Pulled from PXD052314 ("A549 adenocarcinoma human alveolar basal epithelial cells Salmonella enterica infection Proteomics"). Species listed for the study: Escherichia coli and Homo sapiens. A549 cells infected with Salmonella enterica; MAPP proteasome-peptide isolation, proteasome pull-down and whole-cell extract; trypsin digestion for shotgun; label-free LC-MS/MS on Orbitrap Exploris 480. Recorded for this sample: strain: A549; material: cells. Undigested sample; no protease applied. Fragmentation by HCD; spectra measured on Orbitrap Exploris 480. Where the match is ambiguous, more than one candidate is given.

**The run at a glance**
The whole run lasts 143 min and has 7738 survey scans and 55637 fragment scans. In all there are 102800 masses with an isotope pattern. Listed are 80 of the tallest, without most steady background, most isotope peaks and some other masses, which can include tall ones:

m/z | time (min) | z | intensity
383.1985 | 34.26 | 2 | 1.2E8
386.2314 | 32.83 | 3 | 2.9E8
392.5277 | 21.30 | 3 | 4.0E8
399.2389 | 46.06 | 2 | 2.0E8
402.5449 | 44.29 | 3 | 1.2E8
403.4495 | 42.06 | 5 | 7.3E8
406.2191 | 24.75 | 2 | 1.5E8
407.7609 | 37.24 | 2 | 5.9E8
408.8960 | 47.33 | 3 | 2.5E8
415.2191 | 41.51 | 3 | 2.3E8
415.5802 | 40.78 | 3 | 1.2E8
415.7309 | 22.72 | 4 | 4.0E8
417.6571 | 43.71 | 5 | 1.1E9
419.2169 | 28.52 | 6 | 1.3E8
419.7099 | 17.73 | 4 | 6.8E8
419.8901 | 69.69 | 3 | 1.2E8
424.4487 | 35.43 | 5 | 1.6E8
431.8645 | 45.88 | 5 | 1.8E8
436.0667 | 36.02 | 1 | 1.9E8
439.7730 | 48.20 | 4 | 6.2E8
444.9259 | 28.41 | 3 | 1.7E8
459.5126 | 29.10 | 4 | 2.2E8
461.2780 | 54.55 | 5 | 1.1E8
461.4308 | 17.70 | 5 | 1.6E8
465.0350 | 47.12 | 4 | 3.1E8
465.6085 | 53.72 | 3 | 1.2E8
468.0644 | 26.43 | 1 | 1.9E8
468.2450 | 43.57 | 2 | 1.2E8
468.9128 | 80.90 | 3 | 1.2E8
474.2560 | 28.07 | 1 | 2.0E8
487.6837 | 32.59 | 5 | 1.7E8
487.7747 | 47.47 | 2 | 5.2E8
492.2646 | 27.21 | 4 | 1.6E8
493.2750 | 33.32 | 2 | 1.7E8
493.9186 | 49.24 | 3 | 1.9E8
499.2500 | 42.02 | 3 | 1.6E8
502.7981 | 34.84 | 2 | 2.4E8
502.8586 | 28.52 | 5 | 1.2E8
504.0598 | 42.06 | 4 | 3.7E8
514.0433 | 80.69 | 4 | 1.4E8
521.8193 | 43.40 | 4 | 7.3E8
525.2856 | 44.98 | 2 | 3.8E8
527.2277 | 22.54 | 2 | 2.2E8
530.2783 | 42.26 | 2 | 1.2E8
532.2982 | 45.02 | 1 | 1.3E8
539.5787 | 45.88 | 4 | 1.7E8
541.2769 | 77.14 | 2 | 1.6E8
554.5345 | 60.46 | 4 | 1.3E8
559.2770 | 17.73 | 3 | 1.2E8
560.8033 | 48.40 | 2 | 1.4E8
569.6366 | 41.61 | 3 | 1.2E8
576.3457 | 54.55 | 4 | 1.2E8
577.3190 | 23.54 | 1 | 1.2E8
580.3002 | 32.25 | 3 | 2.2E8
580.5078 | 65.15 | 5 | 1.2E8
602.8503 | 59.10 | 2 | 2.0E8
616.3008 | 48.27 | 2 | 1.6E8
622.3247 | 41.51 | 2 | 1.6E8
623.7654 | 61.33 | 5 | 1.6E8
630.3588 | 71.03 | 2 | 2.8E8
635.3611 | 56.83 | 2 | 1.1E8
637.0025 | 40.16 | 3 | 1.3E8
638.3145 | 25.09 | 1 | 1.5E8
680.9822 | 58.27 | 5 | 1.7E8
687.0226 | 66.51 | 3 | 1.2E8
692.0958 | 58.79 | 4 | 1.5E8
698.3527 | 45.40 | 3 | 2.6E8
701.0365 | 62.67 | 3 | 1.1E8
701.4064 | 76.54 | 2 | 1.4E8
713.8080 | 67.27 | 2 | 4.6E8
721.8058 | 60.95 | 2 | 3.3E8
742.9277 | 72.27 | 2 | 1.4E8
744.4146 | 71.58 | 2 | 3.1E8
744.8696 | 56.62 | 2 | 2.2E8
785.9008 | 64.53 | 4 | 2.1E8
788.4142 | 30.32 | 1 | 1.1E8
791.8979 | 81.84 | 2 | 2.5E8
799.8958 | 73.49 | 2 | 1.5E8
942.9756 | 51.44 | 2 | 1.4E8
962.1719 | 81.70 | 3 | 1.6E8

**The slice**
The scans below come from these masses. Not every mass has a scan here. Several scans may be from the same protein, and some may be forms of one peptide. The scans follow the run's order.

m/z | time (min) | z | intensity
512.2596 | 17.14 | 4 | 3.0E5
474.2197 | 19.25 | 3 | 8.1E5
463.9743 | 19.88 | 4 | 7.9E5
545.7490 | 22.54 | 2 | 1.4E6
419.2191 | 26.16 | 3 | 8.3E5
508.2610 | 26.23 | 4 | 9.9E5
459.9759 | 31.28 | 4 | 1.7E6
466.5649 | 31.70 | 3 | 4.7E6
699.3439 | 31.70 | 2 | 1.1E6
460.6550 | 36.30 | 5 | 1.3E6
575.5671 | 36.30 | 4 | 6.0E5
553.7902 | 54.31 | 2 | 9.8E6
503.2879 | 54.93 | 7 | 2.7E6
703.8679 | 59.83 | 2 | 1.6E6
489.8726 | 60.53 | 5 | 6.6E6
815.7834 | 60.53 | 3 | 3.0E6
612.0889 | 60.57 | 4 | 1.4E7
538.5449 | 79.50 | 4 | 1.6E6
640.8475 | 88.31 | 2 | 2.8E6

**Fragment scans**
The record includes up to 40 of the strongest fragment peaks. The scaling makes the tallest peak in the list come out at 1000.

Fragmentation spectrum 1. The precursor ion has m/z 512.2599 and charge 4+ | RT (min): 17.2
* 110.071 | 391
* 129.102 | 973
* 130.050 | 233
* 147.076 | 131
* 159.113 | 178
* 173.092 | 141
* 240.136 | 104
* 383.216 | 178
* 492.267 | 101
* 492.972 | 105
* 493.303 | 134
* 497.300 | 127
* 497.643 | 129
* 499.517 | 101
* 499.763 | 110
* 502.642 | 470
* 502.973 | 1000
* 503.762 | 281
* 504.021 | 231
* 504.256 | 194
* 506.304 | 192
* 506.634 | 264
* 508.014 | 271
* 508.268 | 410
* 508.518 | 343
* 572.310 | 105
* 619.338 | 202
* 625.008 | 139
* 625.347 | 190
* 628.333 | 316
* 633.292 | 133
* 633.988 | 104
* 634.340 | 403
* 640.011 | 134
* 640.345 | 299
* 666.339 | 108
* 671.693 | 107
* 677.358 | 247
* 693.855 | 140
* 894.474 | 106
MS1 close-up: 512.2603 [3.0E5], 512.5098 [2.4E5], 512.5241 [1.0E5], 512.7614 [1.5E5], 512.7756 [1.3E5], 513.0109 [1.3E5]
Plausible peptides:
1. KESESVDKVM[+15.9949]DQKEHKL [60%]
Source protein: Heterogeneous nuclear ribonucleoprotein D0 (HNRNPD, Q14103), if the peptide is right
Assignments: imm. H = 110.07, b3^2+ = 173.09, b2-H2O = 240.14, y6-NH3^2+ = 383.22, y11^2+ = 693.86

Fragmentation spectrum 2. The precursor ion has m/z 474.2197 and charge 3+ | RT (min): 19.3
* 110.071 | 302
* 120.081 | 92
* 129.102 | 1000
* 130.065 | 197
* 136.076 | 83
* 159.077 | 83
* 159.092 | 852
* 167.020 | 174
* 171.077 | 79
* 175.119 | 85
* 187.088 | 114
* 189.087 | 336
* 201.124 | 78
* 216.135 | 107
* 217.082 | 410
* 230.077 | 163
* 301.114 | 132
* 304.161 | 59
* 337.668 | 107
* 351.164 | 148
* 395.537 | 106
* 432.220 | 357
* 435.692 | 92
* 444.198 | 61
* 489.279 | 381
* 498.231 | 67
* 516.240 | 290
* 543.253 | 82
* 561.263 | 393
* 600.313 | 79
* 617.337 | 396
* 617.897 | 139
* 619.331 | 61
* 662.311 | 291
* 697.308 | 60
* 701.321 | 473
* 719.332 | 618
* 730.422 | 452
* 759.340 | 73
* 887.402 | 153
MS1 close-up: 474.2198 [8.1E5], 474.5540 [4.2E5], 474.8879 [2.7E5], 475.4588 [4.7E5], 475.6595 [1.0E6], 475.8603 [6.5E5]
Plausible peptides:
1. SKDGGAWGTEQRE [99%]
Source protein: Galectin-1 (LGALS1, P09382)
Assignments: internal GT = 159.08, imm. W = 159.09, b2 = 216.14, internal DGG = 230.08, internal DGGA = 301.11, y2 = 304.16, y6-H2O^2+ = 351.16, y3 = 432.22, b6-H2O = 498.23, b6 = 516.24, y4-H2O = 543.25, y4 = 561.26, y5 = 662.31, y6-H2O = 701.32, y6 = 719.33, b8 = 759.34, y7-H2O = 887.40

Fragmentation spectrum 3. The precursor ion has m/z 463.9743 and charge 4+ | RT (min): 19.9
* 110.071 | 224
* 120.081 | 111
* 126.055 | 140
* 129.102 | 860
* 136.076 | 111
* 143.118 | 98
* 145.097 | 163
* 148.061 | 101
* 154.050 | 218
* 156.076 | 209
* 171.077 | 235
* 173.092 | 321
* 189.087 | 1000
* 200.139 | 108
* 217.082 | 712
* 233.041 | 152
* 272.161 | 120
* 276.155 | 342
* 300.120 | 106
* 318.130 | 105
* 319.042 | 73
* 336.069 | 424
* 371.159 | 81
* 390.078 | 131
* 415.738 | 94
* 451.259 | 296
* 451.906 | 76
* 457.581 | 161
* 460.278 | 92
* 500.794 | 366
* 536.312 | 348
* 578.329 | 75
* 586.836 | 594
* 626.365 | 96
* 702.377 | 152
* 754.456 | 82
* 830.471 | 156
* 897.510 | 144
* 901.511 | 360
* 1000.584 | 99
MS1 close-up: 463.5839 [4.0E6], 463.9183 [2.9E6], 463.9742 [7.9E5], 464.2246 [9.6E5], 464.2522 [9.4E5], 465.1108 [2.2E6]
Plausible peptides: no confident match
A peptide near this m/z would explain some peaks: SETAVAKNQALKE, charge 3, m/z 463.58; its peaks: y1 = 148.06, b2 = 217.08, y2 = 276.16, b3 = 318.13, y4 = 460.28, y6 = 702.38, y7 = 830.47, y8 = 901.51, y9 = 1000.58

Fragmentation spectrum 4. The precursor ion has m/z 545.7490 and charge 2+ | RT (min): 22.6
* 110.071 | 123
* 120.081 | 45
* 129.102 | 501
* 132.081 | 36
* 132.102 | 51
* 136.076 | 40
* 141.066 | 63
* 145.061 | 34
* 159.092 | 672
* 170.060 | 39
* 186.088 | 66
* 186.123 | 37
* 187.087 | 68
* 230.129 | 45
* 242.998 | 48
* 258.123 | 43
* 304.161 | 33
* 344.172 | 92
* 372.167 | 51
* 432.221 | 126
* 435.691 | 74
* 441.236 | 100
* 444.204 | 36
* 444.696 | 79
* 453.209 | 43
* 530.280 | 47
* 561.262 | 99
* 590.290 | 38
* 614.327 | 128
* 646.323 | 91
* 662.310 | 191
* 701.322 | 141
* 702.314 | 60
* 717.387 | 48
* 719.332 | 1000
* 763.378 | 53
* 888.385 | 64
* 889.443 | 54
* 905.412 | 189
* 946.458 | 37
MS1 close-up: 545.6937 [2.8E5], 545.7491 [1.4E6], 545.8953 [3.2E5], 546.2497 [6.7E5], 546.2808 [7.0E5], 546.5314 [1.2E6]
Relative to scan 2, the neutral mass is about 330.15 Da lighter. The peaks in common include that scan's y2, y3, y4, y5 and y6. Shifted by that mass: that scan's b6 to 186.09 (b3 here).
Plausible peptides:
1. GGAWGTEQRE [99%]
Source protein: Galectin-1 (LGALS1, P09382)
Assignments: imm. W = 159.09, b3 = 186.09, internal AW-CO = 230.13, internal AW = 258.12, y2 = 304.16, a4 = 344.17, b4 = 372.17, y3 = 432.22, y7-H2O^2+ = 444.20, y7-NH3^2+ = 444.70, y7^2+ = 453.21, y4 = 561.26, y5 = 662.31, y6-H2O = 701.32, y6 = 719.33, y7-NH3 = 888.39, y7 = 905.41

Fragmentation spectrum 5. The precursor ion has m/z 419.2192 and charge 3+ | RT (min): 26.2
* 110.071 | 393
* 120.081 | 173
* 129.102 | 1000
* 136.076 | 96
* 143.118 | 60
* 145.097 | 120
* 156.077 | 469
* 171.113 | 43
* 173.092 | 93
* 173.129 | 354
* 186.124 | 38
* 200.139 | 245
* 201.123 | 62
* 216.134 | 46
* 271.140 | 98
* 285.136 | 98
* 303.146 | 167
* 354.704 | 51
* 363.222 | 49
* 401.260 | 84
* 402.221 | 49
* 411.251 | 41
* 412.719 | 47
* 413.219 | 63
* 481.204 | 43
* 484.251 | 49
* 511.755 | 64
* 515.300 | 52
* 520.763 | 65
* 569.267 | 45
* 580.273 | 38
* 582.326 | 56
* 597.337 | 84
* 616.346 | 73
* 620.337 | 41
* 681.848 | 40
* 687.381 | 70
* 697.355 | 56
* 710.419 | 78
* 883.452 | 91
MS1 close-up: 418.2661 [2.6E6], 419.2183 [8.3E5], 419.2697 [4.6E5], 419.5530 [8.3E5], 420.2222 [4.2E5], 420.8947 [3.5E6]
Plausible peptides:
1. SKESHATLVFH [99%]
Source protein: Signal transducer and activator of transcription 3 (STAT3, P40763)
Assignments: imm. H = 110.07, imm. F = 120.08, y1 = 156.08, b3^2+ = 173.09, b2 = 216.13, b5^2+ = 285.14, y2 = 303.15, y7^2+ = 412.72, prec-H2O^3+ = 413.22, y9-H2O^2+ = 511.76, y4 = 515.30, y9^2+ = 520.76, b5 = 569.27, y5 = 616.35, y6 = 687.38

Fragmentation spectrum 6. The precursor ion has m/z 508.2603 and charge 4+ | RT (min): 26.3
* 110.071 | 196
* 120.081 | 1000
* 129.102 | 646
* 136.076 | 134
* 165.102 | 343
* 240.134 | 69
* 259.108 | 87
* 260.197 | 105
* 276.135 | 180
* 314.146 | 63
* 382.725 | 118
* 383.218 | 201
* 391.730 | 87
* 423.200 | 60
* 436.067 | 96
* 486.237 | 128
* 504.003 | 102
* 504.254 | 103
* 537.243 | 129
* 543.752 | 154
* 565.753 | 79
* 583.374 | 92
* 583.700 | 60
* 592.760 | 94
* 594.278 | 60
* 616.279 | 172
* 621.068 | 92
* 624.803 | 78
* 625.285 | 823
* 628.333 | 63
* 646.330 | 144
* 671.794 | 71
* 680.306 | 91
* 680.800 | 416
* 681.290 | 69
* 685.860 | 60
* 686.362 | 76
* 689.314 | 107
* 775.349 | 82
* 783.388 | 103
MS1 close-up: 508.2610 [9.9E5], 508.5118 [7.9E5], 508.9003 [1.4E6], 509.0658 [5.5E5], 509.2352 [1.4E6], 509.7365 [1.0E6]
Plausible peptides:
1. KESESVDKVMDQKEHKL [90%]
Source protein: Heterogeneous nuclear ribonucleoprotein D0 (HNRNPD, Q14103)
Assignments: imm. H = 110.07, b2-H2O = 240.13, y2 = 260.20, y6-H2O^2+ = 382.73, y6-NH3^2+ = 383.22, y6^2+ = 391.73, prec-NH3^4+ = 504.00, prec-NH3^4+ M+1 = 504.25, b11-NH3^2+ = 616.28, b12-NH3^2+ = 680.31, y11^2+ = 685.86, y11^2+ M+1 = 686.36, b7 = 775.35

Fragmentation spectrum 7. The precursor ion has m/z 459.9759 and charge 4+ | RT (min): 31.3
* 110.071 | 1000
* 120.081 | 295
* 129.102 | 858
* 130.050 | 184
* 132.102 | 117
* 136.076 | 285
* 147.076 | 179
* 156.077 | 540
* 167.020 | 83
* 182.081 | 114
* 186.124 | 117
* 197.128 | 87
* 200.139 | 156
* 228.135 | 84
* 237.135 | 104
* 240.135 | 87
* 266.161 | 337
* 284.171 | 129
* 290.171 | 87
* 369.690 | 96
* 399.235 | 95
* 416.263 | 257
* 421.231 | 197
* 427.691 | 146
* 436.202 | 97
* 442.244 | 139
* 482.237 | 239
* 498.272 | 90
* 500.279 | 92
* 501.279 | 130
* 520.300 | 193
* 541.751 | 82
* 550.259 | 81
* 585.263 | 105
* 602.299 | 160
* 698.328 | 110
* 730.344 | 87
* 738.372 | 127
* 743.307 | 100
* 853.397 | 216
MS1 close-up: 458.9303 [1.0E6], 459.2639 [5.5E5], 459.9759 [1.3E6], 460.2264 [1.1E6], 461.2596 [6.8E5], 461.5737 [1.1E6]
Plausible peptides:
1. KSEHQFNIDSMVHKH [99%]
Source protein: Protein arginine N-methyltransferase 3 (PRMT3, O60678)
Assignments: imm. H = 110.07, imm. F = 120.08, y1 = 156.08, internal NI-CO = 200.14, internal NI = 228.14, internal VH = 237.14, y2-H2O = 266.16, y2 = 284.17, y6^2+ = 369.69, y3 = 421.23, b7-NH3^2+ = 427.69, b7^2+ = 436.20, b4 = 482.24, y4 = 520.30, b9-NH3^2+ = 541.75, b9^2+ = 550.26, b10-NH3^2+ = 585.26, y6 = 738.37, y7 = 853.40

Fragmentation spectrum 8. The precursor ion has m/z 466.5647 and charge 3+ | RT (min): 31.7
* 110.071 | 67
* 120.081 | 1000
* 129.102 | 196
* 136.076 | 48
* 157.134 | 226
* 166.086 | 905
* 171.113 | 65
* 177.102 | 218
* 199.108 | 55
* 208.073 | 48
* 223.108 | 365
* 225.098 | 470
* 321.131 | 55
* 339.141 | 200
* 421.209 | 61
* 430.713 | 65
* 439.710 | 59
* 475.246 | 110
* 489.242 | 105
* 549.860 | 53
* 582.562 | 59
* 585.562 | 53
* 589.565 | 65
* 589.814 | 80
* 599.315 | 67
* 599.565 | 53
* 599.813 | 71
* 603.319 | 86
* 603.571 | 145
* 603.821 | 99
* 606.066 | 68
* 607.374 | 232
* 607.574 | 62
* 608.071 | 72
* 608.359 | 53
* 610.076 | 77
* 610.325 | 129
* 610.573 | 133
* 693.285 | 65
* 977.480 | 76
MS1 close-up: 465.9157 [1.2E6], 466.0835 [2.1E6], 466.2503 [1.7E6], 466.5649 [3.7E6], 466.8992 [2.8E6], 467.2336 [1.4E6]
Plausible peptides:
1. SHNPEQKGVPTGF [99%]
Source protein: C-1-tetrahydrofolate synthase, cytoplasmic (MTHFD1, P11586)
Assignments: imm. H = 110.07, imm. F = 120.08, y1 = 166.09, internal PT-CO = 171.11, internal PT = 199.11, y2 = 223.11, b2 = 225.10, b3-H2O = 321.13, b3 = 339.14, y4 = 421.21, b8^2+ = 439.71, b9^2+ = 489.24, b9 = 977.48

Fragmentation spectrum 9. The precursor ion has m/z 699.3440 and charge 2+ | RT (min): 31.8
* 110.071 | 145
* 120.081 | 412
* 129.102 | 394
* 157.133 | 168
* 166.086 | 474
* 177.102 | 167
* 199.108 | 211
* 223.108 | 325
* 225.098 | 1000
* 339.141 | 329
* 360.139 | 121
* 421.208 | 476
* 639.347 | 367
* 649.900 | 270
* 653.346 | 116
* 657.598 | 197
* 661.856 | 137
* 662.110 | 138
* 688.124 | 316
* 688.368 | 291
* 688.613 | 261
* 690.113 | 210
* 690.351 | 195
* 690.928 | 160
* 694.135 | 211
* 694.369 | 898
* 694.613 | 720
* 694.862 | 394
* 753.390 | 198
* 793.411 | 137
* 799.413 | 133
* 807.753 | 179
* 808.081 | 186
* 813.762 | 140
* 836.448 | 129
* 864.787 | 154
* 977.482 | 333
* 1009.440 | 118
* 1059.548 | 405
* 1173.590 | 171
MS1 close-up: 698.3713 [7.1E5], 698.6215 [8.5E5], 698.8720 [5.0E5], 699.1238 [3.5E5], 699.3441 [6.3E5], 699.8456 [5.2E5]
Same neutral mass as scan 8, at another charge and at about the same time. The peaks in common include scan 8's b2, b3, b9, y1, y2 and y4.
Plausible peptides:
1. SHNPEQKGVPTGF [90%]
Source protein: C-1-tetrahydrofolate synthase, cytoplasmic (MTHFD1, P11586)
Assignments: imm. H = 110.07, imm. F = 120.08, y1 = 166.09, internal PT = 199.11, y2 = 223.11, b2 = 225.10, b3 = 339.14, y4 = 421.21, internal PEQKGV = 639.35, y7-NH3 = 688.37, b9 = 977.48, y10 = 1059.55, y11 = 1173.59

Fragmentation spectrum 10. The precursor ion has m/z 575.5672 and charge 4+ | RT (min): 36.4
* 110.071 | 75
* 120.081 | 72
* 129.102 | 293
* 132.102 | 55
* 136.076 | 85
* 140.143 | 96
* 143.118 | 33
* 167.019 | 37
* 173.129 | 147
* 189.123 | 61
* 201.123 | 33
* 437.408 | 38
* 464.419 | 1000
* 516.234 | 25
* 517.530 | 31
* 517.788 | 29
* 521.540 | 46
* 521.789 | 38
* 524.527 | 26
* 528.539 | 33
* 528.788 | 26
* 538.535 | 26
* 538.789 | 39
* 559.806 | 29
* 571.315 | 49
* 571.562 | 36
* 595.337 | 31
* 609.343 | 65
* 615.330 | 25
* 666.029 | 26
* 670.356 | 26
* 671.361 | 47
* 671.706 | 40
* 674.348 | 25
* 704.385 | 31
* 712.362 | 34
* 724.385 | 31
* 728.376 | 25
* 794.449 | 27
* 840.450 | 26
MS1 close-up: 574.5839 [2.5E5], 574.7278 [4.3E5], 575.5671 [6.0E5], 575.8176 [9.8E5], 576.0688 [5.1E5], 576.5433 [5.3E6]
Plausible peptides:
1. KEEEPVKKIMEKKYHNVGL [90%]
Source protein: Heterogeneous nuclear ribonucleoprotein D0 (HNRNPD, Q14103)
Assignments: imm. H = 110.07, y1 = 132.10, imm. Y = 136.08, y2 = 189.12, b4 = 516.23, prec-NH3^4+ = 571.32, prec-NH3^4+ M+1 = 571.56, y15^3+ = 595.34, b11^2+ = 671.36, b17^3+ = 704.39, b6 = 712.36, y18^3+ = 724.39, y13^2+ = 794.45, b7 = 840.45

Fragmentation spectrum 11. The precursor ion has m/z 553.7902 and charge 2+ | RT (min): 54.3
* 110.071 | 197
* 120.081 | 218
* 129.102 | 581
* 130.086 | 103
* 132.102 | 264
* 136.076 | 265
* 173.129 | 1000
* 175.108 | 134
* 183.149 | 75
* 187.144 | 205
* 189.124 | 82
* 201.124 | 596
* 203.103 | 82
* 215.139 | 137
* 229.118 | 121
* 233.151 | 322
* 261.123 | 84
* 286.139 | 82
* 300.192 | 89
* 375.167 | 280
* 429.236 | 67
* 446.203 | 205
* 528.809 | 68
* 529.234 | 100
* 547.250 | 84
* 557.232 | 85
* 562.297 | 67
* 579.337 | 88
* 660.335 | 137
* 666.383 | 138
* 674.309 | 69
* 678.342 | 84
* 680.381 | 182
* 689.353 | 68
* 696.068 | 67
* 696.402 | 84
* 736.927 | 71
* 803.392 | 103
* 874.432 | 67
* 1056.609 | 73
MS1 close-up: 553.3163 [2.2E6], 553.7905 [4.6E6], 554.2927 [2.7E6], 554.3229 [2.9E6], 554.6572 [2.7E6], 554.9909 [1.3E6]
Plausible peptides: unassigned

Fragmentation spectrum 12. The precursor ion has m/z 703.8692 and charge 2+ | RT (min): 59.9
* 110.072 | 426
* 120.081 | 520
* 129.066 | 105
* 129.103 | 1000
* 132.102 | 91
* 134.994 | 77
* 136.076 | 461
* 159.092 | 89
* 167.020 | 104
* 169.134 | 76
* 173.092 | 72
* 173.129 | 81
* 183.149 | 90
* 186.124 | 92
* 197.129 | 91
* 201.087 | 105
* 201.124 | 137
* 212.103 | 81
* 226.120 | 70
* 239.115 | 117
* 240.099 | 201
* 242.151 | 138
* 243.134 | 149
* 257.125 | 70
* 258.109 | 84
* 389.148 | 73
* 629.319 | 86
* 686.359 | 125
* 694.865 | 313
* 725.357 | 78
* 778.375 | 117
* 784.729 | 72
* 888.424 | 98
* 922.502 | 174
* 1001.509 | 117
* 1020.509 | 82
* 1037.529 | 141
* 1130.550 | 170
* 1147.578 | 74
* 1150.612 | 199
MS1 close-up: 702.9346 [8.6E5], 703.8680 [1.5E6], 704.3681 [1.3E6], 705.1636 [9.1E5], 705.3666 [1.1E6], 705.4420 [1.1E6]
Plausible peptides:
1. QQLDTRYLEQL [99%]
Source protein: Signal transducer and activator of transcription 3 (STAT3, P40763)
Assignments: y1 = 132.10, imm. Y = 136.08, b2-H2O = 239.12, b2-NH3 = 240.10, y2-H2O = 242.15, y2-NH3 = 243.13, b2 = 257.13, internal EQ = 258.11, b10-H2O^2+ = 629.32, prec-H2O^2+ = 694.87, b6-NH3 = 725.36, b7-NH3 = 888.42, y7 = 922.50, b8-NH3 = 1001.51, y8-NH3 = 1020.51, y8 = 1037.53, b9-NH3 = 1130.55, b9 = 1147.58, y9 = 1150.61

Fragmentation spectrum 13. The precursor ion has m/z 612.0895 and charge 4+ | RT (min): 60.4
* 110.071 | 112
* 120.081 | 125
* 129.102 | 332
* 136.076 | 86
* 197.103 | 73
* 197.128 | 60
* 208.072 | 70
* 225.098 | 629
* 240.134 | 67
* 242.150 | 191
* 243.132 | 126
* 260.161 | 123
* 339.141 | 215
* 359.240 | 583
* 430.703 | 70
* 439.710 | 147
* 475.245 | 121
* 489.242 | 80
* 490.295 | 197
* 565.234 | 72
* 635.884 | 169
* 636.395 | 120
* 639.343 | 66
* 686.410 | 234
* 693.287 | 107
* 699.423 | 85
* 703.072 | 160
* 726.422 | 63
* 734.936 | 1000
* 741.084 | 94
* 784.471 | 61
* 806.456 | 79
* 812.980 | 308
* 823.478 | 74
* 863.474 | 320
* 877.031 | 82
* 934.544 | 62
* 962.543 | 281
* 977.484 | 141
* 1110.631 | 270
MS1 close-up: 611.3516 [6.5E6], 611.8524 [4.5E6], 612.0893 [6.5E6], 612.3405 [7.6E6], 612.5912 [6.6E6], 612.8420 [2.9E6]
Compared with scan 9, this peptide measures about 1047.66 Da heavier. The peaks in common include scan 9's b2, b3 and b9.
Plausible peptides:
1. SHNPEQKGVPTGFILPIRDIRA [90%]
Source protein: C-1-tetrahydrofolate synthase, cytoplasmic (MTHFD1, P11586)
Assignments: imm. H = 110.07, imm. F = 120.08, a2 = 197.10, internal VP = 197.13, b2 = 225.10, b3 = 339.14, y3 = 359.24, b8-H2O^2+ = 430.70, b8^2+ = 439.71, b9^2+ = 489.24, y13^3+ = 490.30, b5 = 565.23, y11^2+ = 635.88, internal PEQKGV = 639.34, y12^2+ = 686.41, b6 = 693.29, y19^3+ = 703.07, y6-NH3 = 726.42, y13^2+ = 734.94, y20^3+ = 741.08, y14^2+ = 784.47, y15^2+ = 812.98, y7-NH3 = 823.48, y16^2+ = 877.03, b9 = 977.48

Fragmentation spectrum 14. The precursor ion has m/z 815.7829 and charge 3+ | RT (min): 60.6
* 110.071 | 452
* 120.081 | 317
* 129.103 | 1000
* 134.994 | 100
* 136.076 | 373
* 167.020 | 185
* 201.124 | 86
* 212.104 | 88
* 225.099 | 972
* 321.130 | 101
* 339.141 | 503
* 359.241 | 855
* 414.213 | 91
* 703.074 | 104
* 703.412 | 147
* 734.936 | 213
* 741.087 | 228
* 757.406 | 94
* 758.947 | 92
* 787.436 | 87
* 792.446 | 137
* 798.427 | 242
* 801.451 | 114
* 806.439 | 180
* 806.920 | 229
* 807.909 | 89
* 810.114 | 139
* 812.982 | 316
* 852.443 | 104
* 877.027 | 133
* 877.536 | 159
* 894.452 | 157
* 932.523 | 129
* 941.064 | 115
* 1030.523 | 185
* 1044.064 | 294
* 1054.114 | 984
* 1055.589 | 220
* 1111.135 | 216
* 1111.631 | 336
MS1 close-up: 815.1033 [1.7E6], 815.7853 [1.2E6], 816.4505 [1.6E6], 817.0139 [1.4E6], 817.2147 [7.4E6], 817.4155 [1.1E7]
Same neutral mass as scan 13, at another charge and at about the same time. Shared peaks include scan 13's b2, b3, y3, y13^2+, y15^2+, y16^2+, y19^3+ and y20^3+.
Plausible peptides:
1. SHNPEQKGVPTGFILPIRDIRA [90%]
Source protein: C-1-tetrahydrofolate synthase, cytoplasmic (MTHFD1, P11586)
Assignments: imm. H = 110.07, imm. F = 120.08, internal NP = 212.10, b2 = 225.10, b3-H2O = 321.13, b3 = 339.14, y3 = 359.24, y19^3+ = 703.07, y19^3+ M+1 = 703.41, y13^2+ = 734.94, y20^3+ = 741.09, prec-NH3^3+ = 810.11, y15^2+ = 812.98, y16^2+ = 877.03, y16^2+ M+1 = 877.54, y17^2+ = 941.06, b19^2+ = 1044.06, y19^2+ = 1054.11, y20^2+ = 1111.14, y20^2+ M+1 = 1111.63

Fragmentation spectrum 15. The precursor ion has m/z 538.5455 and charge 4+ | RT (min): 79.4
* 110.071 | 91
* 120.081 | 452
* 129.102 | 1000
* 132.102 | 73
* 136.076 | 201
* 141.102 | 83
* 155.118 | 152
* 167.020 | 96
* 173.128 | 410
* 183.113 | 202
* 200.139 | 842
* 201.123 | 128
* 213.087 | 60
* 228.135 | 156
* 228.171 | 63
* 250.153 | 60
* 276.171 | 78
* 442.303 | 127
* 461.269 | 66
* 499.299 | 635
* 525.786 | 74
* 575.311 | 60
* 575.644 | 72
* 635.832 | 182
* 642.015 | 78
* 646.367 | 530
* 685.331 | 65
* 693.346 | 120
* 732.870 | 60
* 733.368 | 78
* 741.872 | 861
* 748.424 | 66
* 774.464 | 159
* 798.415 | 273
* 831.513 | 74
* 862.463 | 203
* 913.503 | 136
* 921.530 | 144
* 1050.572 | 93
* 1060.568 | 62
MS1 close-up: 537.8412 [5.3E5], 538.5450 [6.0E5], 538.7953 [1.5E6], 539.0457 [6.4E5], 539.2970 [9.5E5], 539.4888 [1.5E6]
Plausible peptides:
1. NLTVKLPDGYEFKFPNRL [99%]
Source protein: Galectin-1 (LGALS1, P09382)
Assignments: imm. F = 120.08, y1 = 132.10, imm. Y = 136.08, internal TV-CO = 173.13, internal TV-H2O = 183.11, a2 = 200.14, internal TV = 201.12, internal PD = 213.09, b2 = 228.14, internal VK = 228.17, y4^2+ = 250.15, internal FK = 276.17, internal LTVK = 442.30, y7^2+ = 461.27, y4 = 499.30, y8^2+ = 525.79, y14^3+ = 575.31, y14^3+ M+1 = 575.64, y10^2+ = 635.83, y16^3+ = 642.02, y5 = 646.37, y11^2+ = 693.35, y12-H2O^2+ = 732.87, y12-H2O^2+ M+1 = 733.37, y12^2+ = 741.87, y6 = 774.46, y13^2+ = 798.42, y14^2+ = 862.46, y7 = 921.53, y8 = 1050.57

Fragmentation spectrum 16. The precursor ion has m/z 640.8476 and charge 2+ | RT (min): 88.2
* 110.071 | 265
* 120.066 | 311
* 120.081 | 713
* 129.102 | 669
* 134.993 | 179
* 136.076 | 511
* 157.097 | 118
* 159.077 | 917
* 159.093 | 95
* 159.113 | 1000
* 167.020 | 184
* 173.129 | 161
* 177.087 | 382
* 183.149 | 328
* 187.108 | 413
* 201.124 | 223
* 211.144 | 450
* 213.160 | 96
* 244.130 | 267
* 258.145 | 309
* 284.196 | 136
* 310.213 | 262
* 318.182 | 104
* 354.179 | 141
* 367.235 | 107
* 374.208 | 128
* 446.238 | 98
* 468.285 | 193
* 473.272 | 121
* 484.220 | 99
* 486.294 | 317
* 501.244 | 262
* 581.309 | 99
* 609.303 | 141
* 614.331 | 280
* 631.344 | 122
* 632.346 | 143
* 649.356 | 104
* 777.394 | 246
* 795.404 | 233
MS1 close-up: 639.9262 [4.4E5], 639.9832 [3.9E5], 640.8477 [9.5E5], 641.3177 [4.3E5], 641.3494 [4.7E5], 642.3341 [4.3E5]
Plausible peptides:
1. SVGAGFLYPLVGT [99%]
Source protein: C-1-tetrahydrofolate synthase, cytoplasmic (MTHFD1, P11586)
Assignments: y1 = 120.07, imm. F = 120.08, internal VG-CO = 129.10, imm. Y = 136.08, internal VG = 157.10, y2-H2O = 159.08, a2 = 159.11, y2 = 177.09, internal PL-CO = 183.15, b2 = 187.11, internal PL = 211.14, internal LV = 213.16, b3 = 244.13, y3-H2O = 258.15, internal PLV = 310.21, internal GFL = 318.18, b5-H2O = 354.18, internal PLVG = 367.24, internal LYP = 374.21, y5-H2O = 468.29, y5 = 486.29, b6-H2O = 501.24, b7-H2O = 614.33, y6-H2O = 631.34, b7 = 632.35, y6 = 649.36, b8-H2O = 777.39, b8 = 795.40

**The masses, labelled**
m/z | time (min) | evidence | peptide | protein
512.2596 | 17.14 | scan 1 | KESESVDKVM[+15.9949]DQKEHKL (uncertain) | HNRNPD, if the peptide is right
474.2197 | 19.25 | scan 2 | SKDGGAWGTEQRE | LGALS1
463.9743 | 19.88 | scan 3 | unassigned | -
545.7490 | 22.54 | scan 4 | GGAWGTEQRE | LGALS1
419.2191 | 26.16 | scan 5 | SKESHATLVFH | STAT3
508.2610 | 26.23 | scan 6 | KESESVDKVMDQKEHKL | HNRNPD
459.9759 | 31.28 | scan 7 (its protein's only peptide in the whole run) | KSEHQFNIDSMVHKH | PRMT3 (rests on one peptide)
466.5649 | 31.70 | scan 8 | SHNPEQKGVPTGF | MTHFD1
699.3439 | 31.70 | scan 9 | SHNPEQKGVPTGF | MTHFD1
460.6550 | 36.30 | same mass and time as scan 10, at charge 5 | KEEEPVKKIMEKKYHNVGL | HNRNPD
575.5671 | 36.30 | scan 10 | KEEEPVKKIMEKKYHNVGL | HNRNPD
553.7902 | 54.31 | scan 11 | unassigned | -
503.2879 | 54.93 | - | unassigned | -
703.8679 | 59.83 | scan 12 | QQLDTRYLEQL | STAT3
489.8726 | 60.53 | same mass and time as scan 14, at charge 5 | SHNPEQKGVPTGFILPIRDIRA | MTHFD1
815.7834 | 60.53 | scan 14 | SHNPEQKGVPTGFILPIRDIRA | MTHFD1
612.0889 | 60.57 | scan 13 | SHNPEQKGVPTGFILPIRDIRA | MTHFD1
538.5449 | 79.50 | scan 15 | NLTVKLPDGYEFKFPNRL | LGALS1
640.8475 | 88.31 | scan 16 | SVGAGFLYPLVGT | MTHFD1

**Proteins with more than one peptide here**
- Scans 2, 4 and 15: 3 peptides of Galectin-1 (LGALS1, P09382). These scans cover residues 63-75 and 96-113 of its 135 residues.
- Scans 5 and 12: 2 peptides of Signal transducer and activator of transcription 3 (STAT3, P40763). These scans cover residues 8-18 and 48-58 of its 770 residues.
- Scans 6 and 10: 2 peptides of Heterogeneous nuclear ribonucleoprotein D0 (HNRNPD, Q14103). These scans cover residues 146-162 and 231-249 of its 355 residues. Scan 1 may belong here too.
- Scans 8, 9, 13, 14 and 16: 3 peptides of C-1-tetrahydrofolate synthase, cytoplasmic (MTHFD1, P11586). These scans cover residues 872-906 of its 935 residues.